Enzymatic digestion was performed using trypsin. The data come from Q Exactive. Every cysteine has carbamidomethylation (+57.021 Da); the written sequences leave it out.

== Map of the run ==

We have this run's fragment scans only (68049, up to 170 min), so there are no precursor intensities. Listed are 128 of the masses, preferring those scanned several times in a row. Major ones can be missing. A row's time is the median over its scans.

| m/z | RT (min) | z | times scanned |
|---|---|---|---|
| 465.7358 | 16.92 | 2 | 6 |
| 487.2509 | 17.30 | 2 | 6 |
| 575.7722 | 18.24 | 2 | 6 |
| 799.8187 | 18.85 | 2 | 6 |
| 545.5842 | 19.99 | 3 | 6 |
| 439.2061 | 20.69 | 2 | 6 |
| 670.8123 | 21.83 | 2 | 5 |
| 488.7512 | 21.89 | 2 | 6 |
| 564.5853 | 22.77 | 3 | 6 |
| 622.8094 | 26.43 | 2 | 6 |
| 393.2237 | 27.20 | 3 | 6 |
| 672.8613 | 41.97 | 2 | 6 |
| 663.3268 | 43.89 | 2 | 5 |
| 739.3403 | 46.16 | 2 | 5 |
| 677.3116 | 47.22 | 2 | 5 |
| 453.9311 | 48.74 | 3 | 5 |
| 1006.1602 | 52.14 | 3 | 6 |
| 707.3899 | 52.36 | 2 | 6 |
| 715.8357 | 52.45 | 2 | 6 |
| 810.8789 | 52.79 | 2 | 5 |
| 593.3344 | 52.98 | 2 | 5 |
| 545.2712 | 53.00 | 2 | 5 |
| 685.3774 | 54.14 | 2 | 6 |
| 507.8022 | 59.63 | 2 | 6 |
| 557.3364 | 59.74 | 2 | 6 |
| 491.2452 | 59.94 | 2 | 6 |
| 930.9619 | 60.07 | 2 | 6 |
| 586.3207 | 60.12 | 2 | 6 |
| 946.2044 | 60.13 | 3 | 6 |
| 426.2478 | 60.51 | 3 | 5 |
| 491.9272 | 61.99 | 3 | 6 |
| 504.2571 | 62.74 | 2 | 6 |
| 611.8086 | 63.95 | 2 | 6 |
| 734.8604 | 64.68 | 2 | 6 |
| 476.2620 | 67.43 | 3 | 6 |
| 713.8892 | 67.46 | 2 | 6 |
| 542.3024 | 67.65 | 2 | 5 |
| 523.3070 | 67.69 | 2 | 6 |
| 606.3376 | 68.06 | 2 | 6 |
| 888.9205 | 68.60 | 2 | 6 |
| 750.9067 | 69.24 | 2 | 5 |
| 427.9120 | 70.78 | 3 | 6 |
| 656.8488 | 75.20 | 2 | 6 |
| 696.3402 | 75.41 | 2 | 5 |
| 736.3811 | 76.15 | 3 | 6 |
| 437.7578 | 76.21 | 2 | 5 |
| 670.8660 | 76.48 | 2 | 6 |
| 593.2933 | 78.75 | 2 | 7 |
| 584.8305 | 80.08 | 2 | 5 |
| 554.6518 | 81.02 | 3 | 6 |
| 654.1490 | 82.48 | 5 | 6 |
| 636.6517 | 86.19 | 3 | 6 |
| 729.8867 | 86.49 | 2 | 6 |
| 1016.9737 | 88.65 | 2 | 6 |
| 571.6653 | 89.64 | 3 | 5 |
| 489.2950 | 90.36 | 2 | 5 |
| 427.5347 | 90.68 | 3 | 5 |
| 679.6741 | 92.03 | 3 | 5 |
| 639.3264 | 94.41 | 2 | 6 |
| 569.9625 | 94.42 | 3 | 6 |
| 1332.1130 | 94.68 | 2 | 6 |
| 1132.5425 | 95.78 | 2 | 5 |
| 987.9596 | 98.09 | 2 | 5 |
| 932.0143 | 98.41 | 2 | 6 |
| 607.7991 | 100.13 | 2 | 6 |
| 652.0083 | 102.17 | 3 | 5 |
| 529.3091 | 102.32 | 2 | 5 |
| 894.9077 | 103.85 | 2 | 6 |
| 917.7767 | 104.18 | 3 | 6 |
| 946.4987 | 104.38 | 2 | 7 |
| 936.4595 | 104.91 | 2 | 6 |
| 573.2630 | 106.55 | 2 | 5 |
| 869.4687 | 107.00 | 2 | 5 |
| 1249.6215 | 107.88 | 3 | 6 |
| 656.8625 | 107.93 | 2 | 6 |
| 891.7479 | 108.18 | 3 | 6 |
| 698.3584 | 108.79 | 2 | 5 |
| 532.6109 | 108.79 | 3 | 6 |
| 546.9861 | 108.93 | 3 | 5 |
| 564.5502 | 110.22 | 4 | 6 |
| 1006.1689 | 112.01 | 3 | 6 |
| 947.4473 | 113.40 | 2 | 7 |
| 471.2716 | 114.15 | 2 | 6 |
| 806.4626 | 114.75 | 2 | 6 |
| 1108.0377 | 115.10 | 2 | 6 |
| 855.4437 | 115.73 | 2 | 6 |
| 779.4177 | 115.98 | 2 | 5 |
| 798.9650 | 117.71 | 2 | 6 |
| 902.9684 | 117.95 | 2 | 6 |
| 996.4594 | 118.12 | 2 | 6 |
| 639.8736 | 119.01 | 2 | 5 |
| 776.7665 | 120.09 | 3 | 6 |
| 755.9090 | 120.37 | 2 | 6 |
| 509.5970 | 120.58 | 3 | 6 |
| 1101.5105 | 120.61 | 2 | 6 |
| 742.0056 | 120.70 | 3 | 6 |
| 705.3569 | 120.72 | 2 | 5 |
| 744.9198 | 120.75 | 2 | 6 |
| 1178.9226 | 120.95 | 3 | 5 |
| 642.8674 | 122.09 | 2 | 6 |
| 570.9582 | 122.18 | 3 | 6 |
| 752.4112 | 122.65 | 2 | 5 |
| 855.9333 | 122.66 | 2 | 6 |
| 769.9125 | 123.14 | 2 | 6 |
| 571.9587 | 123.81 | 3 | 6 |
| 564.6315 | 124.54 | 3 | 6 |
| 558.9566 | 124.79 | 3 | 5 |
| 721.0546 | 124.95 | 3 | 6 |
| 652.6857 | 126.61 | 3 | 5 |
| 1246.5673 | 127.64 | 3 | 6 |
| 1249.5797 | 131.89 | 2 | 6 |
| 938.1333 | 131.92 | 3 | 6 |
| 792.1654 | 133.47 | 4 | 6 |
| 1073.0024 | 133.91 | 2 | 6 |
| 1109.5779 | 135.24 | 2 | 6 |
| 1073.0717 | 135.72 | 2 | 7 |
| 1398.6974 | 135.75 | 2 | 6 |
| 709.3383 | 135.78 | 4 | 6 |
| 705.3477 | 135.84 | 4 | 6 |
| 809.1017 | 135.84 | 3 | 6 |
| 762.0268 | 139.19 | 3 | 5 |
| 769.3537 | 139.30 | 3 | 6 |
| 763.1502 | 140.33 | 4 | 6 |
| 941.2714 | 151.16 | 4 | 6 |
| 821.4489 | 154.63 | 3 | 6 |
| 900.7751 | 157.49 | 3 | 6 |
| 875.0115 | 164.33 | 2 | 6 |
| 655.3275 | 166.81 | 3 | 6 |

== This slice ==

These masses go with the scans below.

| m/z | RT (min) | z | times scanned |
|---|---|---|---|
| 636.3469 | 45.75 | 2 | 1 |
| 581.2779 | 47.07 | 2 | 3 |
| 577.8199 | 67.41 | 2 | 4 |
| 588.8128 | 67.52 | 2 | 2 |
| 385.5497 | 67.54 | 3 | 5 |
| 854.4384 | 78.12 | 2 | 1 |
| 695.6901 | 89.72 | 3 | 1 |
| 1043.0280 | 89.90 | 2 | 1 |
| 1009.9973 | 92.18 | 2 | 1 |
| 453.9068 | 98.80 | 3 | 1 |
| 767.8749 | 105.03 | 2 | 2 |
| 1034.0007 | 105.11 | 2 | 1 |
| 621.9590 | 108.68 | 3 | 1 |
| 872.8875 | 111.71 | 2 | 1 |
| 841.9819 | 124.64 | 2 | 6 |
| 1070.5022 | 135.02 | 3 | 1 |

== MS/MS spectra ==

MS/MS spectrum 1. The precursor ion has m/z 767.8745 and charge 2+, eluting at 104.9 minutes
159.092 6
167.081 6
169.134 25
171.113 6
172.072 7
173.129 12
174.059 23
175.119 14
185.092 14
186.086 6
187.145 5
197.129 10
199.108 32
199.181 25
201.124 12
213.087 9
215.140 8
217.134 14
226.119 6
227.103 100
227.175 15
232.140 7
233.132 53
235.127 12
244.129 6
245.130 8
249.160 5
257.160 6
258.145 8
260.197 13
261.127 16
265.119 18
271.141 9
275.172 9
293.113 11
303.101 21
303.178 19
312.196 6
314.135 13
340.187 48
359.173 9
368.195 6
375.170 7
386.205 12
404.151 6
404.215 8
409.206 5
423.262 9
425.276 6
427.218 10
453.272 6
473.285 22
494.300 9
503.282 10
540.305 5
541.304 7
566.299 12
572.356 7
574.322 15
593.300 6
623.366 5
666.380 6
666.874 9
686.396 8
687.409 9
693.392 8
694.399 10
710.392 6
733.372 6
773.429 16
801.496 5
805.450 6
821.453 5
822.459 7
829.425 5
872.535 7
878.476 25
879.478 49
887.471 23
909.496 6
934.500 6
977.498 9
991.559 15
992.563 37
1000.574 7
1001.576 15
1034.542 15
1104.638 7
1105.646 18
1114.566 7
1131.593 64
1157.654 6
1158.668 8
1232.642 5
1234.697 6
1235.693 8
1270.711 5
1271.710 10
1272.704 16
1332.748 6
Labelled peaks:
- y1, 175.119
- y2, 232.140
- y3, 303.178
- y5, 473.285
- y6, 572.356
- y7, 686.396
- y8, 773.429
- y9, 887.471
- y10, 1034.542
- y11, 1131.593
- y11++, 566.299
- y12, 1232.642
- b1, 174.059
- b2, 303.101
- b3, 404.151
- y11-NH3, 1114.566
- NVG internal, 271.141
- PFN internal, 359.173
Likeliest peptide: [+42.0106]-METPFNSNVGIAGR
Estimated probability: 0.99

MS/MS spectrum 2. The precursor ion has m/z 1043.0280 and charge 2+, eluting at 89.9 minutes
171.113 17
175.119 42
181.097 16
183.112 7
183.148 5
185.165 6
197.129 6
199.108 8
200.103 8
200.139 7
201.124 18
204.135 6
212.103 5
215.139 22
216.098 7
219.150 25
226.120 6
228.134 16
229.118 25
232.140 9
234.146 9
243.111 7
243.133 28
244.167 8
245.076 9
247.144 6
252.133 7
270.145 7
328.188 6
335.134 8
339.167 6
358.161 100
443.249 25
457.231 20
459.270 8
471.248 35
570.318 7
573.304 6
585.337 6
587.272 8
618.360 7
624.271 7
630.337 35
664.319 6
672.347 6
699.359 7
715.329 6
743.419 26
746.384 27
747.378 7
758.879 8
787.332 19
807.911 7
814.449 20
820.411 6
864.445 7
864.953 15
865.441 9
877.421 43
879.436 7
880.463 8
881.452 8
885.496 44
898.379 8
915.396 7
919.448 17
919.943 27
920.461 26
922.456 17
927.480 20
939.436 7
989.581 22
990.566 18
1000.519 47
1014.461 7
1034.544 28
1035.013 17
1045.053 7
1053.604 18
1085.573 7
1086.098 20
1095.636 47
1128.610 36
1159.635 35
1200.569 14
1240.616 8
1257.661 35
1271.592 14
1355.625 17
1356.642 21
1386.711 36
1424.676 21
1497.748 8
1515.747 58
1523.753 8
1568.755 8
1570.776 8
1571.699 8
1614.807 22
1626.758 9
Labelled peaks:
- y1, 175.119
- y2, 232.140
- y5, 459.270
- y6, 573.304
- y7, 630.337
- y8, 743.419
- y9, 814.449
- y10, 885.496
- y10++, 443.249
- y11, 1000.519
- y12, 1128.610
- y13, 1257.661
- y14, 1386.711
- y15, 1515.747
- y16, 1614.807
- y16++, 807.911
- y17++, 864.445
- b2, 243.133
- b3, 358.161
- b4, 471.248
- b5, 570.318
- b6, 699.359
- b10, 1200.569
- b11, 1271.592
- b15, 1626.758
- y13-NH3, 1240.616
- y15-H2O, 1497.748
- b8-H2O, 939.436
- a2, 215.139
- LG internal, 171.113
- DL-CO internal, 201.124
- GGL internal, 228.134
- DL internal, 229.118
- ED internal, 245.076
- DLV internal, 328.188
- EDLV internal, 457.231
Likeliest peptide: LEDLVEQ[+0.9840]EKDAALGNGGLGR
Estimated probability: 0.99

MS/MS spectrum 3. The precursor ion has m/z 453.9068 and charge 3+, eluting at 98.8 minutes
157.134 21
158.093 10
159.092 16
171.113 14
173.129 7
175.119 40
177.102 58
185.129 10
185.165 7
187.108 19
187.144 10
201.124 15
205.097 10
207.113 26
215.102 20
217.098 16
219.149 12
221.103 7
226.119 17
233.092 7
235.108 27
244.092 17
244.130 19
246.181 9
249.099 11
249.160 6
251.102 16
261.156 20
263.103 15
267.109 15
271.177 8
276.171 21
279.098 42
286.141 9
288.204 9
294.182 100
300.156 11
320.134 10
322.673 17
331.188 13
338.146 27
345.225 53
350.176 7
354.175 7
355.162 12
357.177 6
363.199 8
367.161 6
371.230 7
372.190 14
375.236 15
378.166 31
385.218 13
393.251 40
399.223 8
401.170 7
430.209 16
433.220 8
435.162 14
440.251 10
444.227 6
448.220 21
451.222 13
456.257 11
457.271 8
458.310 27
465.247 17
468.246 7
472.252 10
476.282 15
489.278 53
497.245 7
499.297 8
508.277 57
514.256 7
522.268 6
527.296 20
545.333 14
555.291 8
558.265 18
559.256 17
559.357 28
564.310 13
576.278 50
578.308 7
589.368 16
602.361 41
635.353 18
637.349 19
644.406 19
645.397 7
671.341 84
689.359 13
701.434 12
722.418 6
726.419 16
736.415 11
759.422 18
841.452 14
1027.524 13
Labelled peaks:
- y2, 294.182
- y3, 393.251
- y4, 508.277
- y5, 671.341
- y8++, 514.256
- y9++, 578.308
- b2, 205.097
- b4, 448.220
- b5, 576.278
- b6, 689.359
- y2-H2O, 276.171
- b3-H2O++, 158.093
- b4-H2O, 430.209
- b5-H2O, 558.265
- b5-NH3, 559.256
- a2, 177.102
- DQI internal, 357.177
- KDQ internal, 372.190
- YDV internal, 378.166
Likeliest peptide: GFKDQIYDVFK
Estimated probability: 0.99

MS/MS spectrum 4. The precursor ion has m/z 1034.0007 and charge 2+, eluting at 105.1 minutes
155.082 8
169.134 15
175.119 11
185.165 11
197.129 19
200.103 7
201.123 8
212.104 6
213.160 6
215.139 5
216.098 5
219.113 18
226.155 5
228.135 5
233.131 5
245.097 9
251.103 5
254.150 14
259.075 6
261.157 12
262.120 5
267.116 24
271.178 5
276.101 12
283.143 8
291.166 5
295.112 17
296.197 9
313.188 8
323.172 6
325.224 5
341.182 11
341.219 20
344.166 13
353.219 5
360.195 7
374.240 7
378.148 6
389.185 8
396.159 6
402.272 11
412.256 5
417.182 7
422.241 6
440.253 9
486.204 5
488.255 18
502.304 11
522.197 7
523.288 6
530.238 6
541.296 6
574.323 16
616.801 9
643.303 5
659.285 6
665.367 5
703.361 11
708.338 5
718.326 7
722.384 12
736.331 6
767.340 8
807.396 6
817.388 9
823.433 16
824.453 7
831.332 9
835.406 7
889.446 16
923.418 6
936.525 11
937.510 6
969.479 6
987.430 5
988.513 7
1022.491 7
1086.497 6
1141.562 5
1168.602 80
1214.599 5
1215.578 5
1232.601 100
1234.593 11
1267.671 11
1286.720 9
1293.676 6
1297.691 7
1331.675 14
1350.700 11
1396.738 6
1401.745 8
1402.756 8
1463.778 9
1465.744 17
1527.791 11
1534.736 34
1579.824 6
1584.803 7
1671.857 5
Labelled peaks:
- y4, 402.272
- y6, 574.323
- y7, 703.361
- y8, 889.446
- y9, 988.513
- y11, 1232.601
- y11++, 616.801
- y12, 1331.675
- y14, 1527.791
- y15, 1584.803
- y16, 1671.857
- b2, 295.112
- b3, 396.159
- b7, 736.331
- b8, 835.406
- y11-CH4SO, 1168.602
- y11-H2O, 1214.599
- y11-NH3, 1215.578
- y12-CH4SO, 1267.671
- b3-H2O, 378.148
- b5-H2O, 522.197
- b7-H2O, 718.326
- b8-H2O, 817.388
- a2, 267.116
- a7, 708.338
- GPV internal, 254.150
- PVV internal, 296.197
- SGPV internal, 341.182
- VPM[+15.9949] internal, 344.166
- GPVV internal, 353.219
- PM[+15.9949]VWE internal, 659.285
Likeliest peptide: YMTSGPVVPM[+15.9949]VWEGDGVVK
Estimated probability: 0.99

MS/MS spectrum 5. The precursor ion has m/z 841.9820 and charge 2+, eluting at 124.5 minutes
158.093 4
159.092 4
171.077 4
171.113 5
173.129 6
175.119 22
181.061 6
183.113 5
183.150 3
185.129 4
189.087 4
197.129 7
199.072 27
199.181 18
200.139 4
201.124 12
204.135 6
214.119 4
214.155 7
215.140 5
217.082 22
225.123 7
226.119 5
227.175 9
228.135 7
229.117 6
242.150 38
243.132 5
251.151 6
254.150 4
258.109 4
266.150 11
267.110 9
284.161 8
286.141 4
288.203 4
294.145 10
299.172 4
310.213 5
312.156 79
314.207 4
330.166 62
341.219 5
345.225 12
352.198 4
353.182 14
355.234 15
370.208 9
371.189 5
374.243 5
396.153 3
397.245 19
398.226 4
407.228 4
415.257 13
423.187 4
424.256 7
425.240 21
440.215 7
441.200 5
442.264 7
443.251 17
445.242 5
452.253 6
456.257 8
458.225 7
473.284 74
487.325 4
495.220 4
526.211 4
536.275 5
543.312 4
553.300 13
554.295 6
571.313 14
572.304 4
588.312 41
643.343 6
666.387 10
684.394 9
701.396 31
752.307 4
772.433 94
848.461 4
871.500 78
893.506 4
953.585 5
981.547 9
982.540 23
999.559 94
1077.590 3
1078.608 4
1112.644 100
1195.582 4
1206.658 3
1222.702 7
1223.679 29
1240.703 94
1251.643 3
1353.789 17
Labelled peaks: none made
Likeliest peptide: no peptide assigned

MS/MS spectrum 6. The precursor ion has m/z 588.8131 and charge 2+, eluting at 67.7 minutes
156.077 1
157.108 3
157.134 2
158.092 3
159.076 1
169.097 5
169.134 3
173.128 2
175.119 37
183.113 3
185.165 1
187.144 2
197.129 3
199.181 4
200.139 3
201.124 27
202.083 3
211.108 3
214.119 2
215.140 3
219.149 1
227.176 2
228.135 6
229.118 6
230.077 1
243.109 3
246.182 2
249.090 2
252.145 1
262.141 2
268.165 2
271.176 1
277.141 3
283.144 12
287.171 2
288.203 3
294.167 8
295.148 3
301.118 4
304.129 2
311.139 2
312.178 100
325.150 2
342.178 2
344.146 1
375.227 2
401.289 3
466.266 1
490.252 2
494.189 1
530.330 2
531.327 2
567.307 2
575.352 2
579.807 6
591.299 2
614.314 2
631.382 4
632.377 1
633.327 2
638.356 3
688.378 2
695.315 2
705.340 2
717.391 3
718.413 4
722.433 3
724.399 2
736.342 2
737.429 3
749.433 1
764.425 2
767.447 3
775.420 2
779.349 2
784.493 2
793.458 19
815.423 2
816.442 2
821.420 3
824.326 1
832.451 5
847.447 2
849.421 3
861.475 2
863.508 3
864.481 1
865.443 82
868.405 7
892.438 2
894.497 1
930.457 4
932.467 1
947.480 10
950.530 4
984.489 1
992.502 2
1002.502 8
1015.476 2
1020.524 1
Labelled peaks:
- y1, 175.119
- y2, 312.178
- b2, 169.097
- b3, 268.165
- b8, 865.443
- b9, 1002.502
- y1-H2O, 157.108
- y1-NH3, 158.092
- y2-H2O, 294.167
- y2-NH3, 295.148
- y6-NH3, 779.349
- b9-H2O, 984.489
- parent-H2O++, 579.807
- PV-CO internal, 169.134
- TV-CO internal, 173.128
- TV-H2O internal, 183.113
- IT-CO internal, 187.144
- PV internal, 197.129
- TV internal, 201.124
- IT internal, 215.140
Likeliest peptide: APVITVFDHR + a sodium ion in place of a proton (+21.982 Da) (site open)
Estimated probability: 0.85

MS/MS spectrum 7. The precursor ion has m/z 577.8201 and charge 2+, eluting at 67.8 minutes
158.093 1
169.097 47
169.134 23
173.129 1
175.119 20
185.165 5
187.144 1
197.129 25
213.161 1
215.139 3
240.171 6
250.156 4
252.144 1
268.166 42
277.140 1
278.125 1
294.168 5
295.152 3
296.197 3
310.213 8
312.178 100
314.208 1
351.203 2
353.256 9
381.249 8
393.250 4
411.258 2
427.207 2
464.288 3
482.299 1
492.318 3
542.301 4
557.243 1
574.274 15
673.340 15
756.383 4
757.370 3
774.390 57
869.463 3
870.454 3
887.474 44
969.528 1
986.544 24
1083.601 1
Relative to scan 6, the neutral mass is about 21.99 Da lighter. Recurring here: scan 6's b2, b3, y1 and y2.
Labelled peaks:
- y1, 175.119
- y2, 312.178
- y3, 427.207
- y4, 574.274
- y5, 673.340
- y6, 774.390
- y7, 887.474
- y8, 986.544
- y9, 1083.601
- y9++, 542.301
- b2, 169.097
- b3, 268.166
- b4, 381.249
- b5, 482.299
- y1-NH3, 158.093
- y2-H2O, 294.168
- y2-NH3, 295.152
- y4-NH3, 557.243
- y6-H2O, 756.383
- y6-NH3, 757.370
- y7-H2O, 869.463
- y7-NH3, 870.454
- b3-H2O, 250.156
- b5-H2O, 464.288
- a3, 240.171
- a4, 353.256
- PV-CO internal, 169.134
- VI-CO internal, 185.165
- IT-CO internal, 187.144
- PV internal, 197.129
- VI internal, 213.161
- IT internal, 215.139
- VIT-H2O internal, 296.197
- PVI internal, 310.213
- VIT internal, 314.208
- PVIT internal, 411.258
Likeliest peptide: APVITVFDHR
Estimated probability: 0.99

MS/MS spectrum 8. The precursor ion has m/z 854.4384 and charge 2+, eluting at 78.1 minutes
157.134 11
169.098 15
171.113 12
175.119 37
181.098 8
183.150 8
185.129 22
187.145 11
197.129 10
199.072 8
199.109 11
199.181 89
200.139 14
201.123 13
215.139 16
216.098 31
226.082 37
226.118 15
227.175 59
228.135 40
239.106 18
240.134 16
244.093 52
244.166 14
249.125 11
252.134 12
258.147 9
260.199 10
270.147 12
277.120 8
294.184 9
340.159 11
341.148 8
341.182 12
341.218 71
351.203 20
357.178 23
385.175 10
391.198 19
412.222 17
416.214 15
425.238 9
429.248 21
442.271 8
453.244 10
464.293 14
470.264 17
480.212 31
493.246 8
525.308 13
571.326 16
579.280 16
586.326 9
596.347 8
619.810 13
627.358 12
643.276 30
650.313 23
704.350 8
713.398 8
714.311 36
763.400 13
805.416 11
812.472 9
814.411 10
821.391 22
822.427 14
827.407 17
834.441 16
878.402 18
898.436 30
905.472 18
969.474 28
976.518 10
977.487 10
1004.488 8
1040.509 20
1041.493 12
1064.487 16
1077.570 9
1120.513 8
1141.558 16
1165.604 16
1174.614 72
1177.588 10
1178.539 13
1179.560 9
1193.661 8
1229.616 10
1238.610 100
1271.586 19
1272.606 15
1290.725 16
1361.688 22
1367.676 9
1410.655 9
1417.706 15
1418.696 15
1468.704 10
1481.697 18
Labelled peaks: none made
Likeliest peptide: unassigned

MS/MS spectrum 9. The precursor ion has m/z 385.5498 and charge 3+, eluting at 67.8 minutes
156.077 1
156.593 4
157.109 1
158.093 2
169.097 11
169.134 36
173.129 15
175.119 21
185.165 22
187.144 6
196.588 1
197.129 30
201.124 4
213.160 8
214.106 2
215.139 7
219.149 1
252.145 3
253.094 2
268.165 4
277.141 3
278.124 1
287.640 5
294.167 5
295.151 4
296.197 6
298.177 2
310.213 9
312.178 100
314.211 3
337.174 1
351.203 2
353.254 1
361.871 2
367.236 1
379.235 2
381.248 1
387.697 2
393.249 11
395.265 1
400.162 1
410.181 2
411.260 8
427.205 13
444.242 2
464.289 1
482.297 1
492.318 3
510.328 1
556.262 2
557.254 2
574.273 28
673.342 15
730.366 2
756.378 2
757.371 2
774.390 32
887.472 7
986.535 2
The same neutral mass as scan 7, at another charge and at about the same time. Recurring here: scan 7's y1, y2, y3, y4, y5, y6, y7 and y8.
Labelled peaks:
- y1, 175.119
- y2, 312.178
- y2++, 156.593
- y3, 427.205
- y3++, 214.106
- y4, 574.273
- y4++, 287.640
- y5, 673.342
- y5++, 337.174
- y6, 774.390
- y6++, 387.697
- y7, 887.472
- y7++, 444.242
- y8, 986.535
- y9+++, 361.871
- b2, 169.097
- b3, 268.165
- b4, 381.248
- b5, 482.297
- y1-H2O, 157.109
- y1-NH3, 158.093
- y2-H2O, 294.167
- y2-NH3, 295.151
- y3-NH3, 410.181
- y4-H2O, 556.262
- y6-H2O, 756.378
- y6-NH3, 757.371
- b5-H2O, 464.289
- a4, 353.254
- PV-CO internal, 169.134
- TV-CO internal, 173.129
- VI-CO internal, 185.165
- IT-CO internal, 187.144
- PV internal, 197.129
- TV internal, 201.124
- VI internal, 213.160
- IT internal, 215.139
- DH internal, 253.094
- PVI internal, 310.213
- FDH internal, 400.162
- PVIT internal, 411.260
- PVITV internal, 510.328
Likeliest peptide: APVITVFDHR
Estimated probability: 0.99

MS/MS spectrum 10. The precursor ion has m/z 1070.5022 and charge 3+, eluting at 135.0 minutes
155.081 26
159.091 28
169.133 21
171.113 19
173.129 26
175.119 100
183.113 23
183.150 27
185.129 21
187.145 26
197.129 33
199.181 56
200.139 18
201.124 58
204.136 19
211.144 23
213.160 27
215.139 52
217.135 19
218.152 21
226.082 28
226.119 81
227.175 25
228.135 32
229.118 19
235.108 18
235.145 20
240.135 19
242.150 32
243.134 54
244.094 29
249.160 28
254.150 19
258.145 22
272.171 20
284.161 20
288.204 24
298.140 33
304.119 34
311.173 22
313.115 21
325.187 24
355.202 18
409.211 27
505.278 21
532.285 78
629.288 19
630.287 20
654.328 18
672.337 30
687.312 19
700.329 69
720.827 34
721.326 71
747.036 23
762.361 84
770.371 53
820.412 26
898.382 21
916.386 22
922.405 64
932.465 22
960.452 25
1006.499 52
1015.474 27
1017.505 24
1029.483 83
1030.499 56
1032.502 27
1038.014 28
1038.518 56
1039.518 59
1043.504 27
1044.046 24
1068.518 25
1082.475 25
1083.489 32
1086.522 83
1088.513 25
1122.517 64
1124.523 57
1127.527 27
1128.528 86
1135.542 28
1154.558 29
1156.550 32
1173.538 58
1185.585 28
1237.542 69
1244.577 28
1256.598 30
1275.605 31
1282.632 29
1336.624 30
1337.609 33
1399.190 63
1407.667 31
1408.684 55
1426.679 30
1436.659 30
Labelled peaks:
- y2, 218.152
- y3, 355.202
- y6, 762.361
- y7, 922.405
- y9, 1122.517
- y10, 1237.542
- y11, 1336.624
- y12, 1407.667
- b2, 244.094
- b11, 1244.577
- b12++, 687.312
- y2-NH3, 201.124
- b2-H2O, 226.082
- b21-NH3++, 1135.542
Likeliest peptide: ENGHSYTEIVNESVIEAVDSLCPYM[+15.9949]HAK as its M+1 isotope
Estimated probability: 0.85

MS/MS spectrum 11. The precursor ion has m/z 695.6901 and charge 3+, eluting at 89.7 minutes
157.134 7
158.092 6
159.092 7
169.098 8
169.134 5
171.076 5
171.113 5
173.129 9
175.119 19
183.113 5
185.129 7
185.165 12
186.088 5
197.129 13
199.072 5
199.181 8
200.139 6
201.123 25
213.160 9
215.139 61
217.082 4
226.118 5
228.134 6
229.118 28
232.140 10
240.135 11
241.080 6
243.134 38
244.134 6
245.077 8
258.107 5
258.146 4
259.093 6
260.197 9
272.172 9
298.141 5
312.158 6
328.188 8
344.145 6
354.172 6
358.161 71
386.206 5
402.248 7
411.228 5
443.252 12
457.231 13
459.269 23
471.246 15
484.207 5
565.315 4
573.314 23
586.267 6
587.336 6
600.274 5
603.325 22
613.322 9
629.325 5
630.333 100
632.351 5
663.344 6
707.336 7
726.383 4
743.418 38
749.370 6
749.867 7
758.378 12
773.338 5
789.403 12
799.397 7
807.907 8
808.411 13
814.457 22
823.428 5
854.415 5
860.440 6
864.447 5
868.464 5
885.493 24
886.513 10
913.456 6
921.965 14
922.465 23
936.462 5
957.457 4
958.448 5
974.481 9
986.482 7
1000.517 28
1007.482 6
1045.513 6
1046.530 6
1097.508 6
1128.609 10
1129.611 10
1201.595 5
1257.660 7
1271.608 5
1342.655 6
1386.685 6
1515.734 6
The same neutral mass as scan 2, in a different charge state and at about the same time. The peaks in common include scan 2's y10++, y11, y12, y13, y14, y15, y16++ and y17++.
Labelled peaks:
- y1, 175.119
- y2, 232.140
- y4, 402.248
- y5, 459.269
- y6, 573.314
- y7, 630.333
- y8, 743.418
- y9, 814.457
- y10, 885.493
- y10++, 443.252
- y11, 1000.517
- y12, 1128.609
- y13, 1257.660
- y13++, 629.325
- y14, 1386.685
- y15, 1515.734
- y15++, 758.378
- y16++, 807.907
- y17++, 864.447
- y18++, 921.965
- y19++, 986.482
- b2, 243.134
- b3, 358.161
- b4, 471.246
- b8, 957.457
- b11, 1271.608
- b12, 1342.655
- y1-NH3, 158.092
- y8-NH3, 726.383
- y10-NH3, 868.464
- y15-H2O++, 749.370
- y15-NH3++, 749.867
- y16-NH3++, 799.397
- y18-NH3++, 913.456
- a2, 215.139
- AL-CO internal, 157.134
- LG internal, 171.113
- AL internal, 185.129
- LV-CO internal, 185.165
- DL-CO internal, 201.123
- LV internal, 213.160
- ED-CO internal, 217.082
- GGL internal, 228.134
- DL internal, 229.118
- EK-H2O internal, 240.135
- EQ[+0.9840]-H2O internal, 241.080
- ED internal, 245.077
- DAA internal, 258.107
- EK internal, 258.146
- EQ[+0.9840] internal, 259.093
- DLV internal, 328.188
- KDAA internal, 386.206
- EDLV internal, 457.231
- y16++ isotope, 808.411
- y18++ isotope, 922.465
- y12 isotope, 1129.611
Likeliest peptide: LEDLVEQ[+0.9840]EKDAALGNGGLGR
Estimated probability: 0.98

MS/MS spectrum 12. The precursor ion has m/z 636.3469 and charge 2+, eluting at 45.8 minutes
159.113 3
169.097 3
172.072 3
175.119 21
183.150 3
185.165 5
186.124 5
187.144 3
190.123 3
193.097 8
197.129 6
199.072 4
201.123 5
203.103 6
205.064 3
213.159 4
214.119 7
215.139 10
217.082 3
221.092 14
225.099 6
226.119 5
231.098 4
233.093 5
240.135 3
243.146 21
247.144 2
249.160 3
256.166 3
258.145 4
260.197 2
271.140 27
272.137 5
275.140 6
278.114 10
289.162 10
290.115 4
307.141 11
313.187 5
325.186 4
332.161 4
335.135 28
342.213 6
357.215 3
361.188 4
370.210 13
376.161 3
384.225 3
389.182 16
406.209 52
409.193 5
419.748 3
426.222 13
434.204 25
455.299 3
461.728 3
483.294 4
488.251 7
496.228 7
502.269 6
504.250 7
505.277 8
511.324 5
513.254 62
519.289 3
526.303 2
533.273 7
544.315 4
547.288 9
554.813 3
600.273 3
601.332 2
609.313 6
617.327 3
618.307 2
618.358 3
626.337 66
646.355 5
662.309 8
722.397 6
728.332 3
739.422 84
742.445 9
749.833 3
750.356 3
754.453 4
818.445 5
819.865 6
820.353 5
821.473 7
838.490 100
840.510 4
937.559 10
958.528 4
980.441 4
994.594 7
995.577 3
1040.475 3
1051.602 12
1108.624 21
Labelled peaks:
- y1, 175.119
- y2, 289.162
- y3, 426.222
- y4, 513.254
- y5, 626.337
- y6, 739.422
- y7, 838.490
- y7++, 419.748
- y8, 937.559
- y10, 1051.602
- y10++, 526.303
- y11, 1108.624
- y11++, 554.813
- b2, 221.092
- b3, 278.114
- b4, 335.135
- b5, 434.204
- b6, 533.273
- b7, 646.355
- y2-NH3, 272.137
- y3-NH3, 409.193
- y4-NH3, 496.228
- y5-NH3, 609.313
- y6-NH3, 722.397
- a2, 193.097
- a4, 307.141
- a5, 406.209
- a6, 505.277
- a7, 618.358
- GGG internal, 172.072
- VL-CO internal, 185.165
- IS internal, 201.123
- VL internal, 213.159
- GGV internal, 214.119
- SH internal, 225.099
- GVV internal, 256.166
- GGGV internal, 271.140
- GGVV internal, 313.187
Likeliest peptide: YGGGVVLISHNR
Estimated probability: 0.99

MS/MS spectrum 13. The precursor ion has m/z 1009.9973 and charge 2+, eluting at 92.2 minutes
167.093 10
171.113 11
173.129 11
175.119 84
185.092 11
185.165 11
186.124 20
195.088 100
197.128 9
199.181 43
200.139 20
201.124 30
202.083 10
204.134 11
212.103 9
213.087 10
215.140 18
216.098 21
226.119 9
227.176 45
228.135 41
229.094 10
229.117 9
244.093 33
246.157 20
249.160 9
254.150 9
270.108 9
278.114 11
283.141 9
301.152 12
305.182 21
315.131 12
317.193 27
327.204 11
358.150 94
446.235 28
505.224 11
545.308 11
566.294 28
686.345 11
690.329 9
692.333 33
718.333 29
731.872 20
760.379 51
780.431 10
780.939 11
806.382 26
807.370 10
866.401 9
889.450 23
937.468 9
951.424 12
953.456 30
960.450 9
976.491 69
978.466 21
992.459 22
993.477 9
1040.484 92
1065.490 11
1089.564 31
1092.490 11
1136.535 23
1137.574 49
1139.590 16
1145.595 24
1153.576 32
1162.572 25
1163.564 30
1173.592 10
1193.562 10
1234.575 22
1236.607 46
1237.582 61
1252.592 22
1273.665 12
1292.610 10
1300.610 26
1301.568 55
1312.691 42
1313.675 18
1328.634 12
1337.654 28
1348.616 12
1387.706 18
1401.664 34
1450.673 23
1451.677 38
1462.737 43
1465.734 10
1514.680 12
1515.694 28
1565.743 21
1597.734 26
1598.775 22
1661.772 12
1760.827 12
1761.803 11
Labelled peaks:
- y1, 175.119
- y2, 246.157
- y3, 317.193
- y4, 446.235
- y5, 545.308
- y6, 692.333
- y7, 806.382
- y8, 953.456
- y9, 1040.484
- y10, 1153.576
- y11, 1300.610
- y12, 1401.664
- y13, 1515.694
- b2, 227.176
- b7, 866.401
- y8-CH4SO, 889.450
- y9-CH4SO, 976.491
- y10-CH4SO, 1089.564
- y10-NH3, 1136.535
- y11-CH4SO, 1236.607
- y12-CH4SO, 1337.654
- y14-CH4SO, 1565.743
- a2, 199.181
Likeliest peptide: ILYNNTM[+15.9949]ISFNM[+15.9949]VEAAR
Estimated probability: 0.99

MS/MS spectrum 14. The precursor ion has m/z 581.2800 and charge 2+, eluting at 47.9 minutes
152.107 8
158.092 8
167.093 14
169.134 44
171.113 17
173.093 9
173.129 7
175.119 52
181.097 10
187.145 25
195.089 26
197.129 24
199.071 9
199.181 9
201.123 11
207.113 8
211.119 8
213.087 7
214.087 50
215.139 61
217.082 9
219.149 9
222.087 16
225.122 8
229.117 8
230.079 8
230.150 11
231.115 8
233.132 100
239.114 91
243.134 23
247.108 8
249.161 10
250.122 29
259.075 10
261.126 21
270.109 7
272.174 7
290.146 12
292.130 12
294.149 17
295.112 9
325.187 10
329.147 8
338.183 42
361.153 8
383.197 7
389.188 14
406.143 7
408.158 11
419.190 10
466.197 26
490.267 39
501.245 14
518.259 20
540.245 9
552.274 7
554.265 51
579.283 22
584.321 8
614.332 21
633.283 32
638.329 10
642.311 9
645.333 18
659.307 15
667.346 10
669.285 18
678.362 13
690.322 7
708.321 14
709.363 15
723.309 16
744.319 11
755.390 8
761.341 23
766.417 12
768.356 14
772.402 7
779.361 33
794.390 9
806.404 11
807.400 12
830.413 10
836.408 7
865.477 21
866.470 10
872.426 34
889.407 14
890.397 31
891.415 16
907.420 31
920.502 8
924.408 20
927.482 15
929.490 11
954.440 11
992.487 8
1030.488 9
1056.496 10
Labelled peaks: none made
Likeliest peptide: none found

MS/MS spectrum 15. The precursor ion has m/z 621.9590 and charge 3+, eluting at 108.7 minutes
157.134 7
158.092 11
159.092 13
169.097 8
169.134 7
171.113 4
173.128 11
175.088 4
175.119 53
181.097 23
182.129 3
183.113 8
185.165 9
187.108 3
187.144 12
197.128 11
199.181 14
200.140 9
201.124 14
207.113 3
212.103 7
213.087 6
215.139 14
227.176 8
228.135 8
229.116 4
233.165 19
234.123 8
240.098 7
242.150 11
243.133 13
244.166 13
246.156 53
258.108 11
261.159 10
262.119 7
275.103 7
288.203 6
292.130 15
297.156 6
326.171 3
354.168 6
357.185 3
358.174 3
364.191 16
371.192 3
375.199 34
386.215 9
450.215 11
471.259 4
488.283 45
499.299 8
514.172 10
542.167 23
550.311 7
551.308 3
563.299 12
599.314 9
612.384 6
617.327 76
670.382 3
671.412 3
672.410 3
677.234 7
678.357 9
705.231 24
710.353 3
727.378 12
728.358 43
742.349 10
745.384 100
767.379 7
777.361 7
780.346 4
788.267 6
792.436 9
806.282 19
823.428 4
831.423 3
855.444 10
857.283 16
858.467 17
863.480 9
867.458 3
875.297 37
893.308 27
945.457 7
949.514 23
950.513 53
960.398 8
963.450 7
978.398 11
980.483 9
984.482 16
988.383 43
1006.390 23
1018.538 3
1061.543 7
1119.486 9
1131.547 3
Labelled peaks:
- y1, 175.119
- y2, 246.156
- y3, 375.199
- y4, 488.283
- y5, 617.327
- y6, 745.384
- y7, 858.467
- b4, 542.167
- b5, 705.231
- b6, 806.282
- b7, 893.308
- b8, 1006.390
- b9, 1119.486
- y1-NH3, 158.092
- y3-H2O, 357.185
- y3-NH3, 358.174
- y4-NH3, 471.259
- y5-H2O, 599.314
- y6-H2O, 727.378
- y6-NH3, 728.358
- y6-H2O++, 364.191
- b6-H2O, 788.267
- b7-H2O, 875.297
- b8-H2O, 988.383
- a4, 514.172
- a5, 677.234
- a8, 978.398
- SL-CO internal, 173.128
- SL-H2O internal, 183.113
- LI-CO internal, 199.181
- SL internal, 201.124
- EL-CO internal, 215.139
- LI internal, 227.176
- QE-H2O internal, 240.098
- IQ internal, 242.150
- EL internal, 243.133
- QE internal, 258.108
- IQE internal, 371.192
Likeliest peptide: DECHYTSLIQELEAR
Estimated probability: 0.99

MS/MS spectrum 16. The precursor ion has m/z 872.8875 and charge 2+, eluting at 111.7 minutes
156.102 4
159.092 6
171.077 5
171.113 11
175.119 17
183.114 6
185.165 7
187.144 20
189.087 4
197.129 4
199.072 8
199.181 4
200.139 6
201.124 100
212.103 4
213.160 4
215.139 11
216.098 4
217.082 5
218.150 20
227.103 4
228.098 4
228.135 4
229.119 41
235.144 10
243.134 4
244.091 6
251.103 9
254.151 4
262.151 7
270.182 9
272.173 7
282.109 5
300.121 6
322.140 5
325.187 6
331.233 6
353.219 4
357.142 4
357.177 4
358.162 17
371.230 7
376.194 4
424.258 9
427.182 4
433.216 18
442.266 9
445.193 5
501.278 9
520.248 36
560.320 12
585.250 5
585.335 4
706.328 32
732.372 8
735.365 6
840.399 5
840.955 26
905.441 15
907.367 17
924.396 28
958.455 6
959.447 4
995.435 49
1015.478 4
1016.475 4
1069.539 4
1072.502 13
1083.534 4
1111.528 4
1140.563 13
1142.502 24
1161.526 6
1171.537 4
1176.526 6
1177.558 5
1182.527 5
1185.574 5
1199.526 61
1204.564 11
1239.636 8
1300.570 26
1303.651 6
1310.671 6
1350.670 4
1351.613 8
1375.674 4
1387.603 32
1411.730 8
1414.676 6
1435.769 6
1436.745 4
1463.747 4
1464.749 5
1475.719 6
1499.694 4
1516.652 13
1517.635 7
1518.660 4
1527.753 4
Labelled peaks:
- y1, 175.119
- y2, 262.151
- y3, 376.194
- y4, 433.216
- y5, 520.248
- y6, 706.328
- y7, 924.396
- y8, 995.435
- y9, 1142.502
- y10, 1199.526
- y11, 1300.570
- y12, 1387.603
- y13, 1516.652
- b2, 229.119
- b3, 358.162
- b4, 445.193
- y7-NH3, 907.367
- b4-H2O, 427.182
- b6-H2O, 585.250
- a2, 201.124
- ST-H2O internal, 171.077
- ST internal, 189.087
- ES-H2O internal, 199.072
- IE-CO internal, 215.139
- ES internal, 217.082
- IE internal, 243.134
- immonium W, 159.092
Likeliest peptide: DIESTGFAW[+31.9898]WSGNSR
Estimated probability: 0.90

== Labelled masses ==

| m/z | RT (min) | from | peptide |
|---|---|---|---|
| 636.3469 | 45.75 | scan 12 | YGGGVVLISHNR |
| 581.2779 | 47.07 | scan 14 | not assigned |
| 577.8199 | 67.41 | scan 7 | APVITVFDHR |
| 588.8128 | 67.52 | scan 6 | APVITVFDHR + a sodium ion in place of a proton (+21.982 Da) (site open) |
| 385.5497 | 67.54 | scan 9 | APVITVFDHR |
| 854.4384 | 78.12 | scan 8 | not assigned |
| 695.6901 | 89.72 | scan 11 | LEDLVEQ[+0.9840]EKDAALGNGGLGR |
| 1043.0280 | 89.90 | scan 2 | LEDLVEQ[+0.9840]EKDAALGNGGLGR |
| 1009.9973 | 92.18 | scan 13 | ILYNNTM[+15.9949]ISFNM[+15.9949]VEAAR |
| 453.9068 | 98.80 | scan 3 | GFKDQIYDVFK |
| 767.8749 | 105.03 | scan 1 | [+42.0106]-METPFNSNVGIAGR |
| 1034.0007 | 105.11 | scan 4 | YMTSGPVVPM[+15.9949]VWEGDGVVK |
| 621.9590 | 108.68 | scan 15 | DECHYTSLIQELEAR |
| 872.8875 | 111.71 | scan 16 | DIESTGFAW[+31.9898]WSGNSR |
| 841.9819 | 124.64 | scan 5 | not assigned |
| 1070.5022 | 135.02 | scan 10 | ENGHSYTEIVNESVIEAVDSLCPYM[+15.9949]HAK as its M+1 isotope |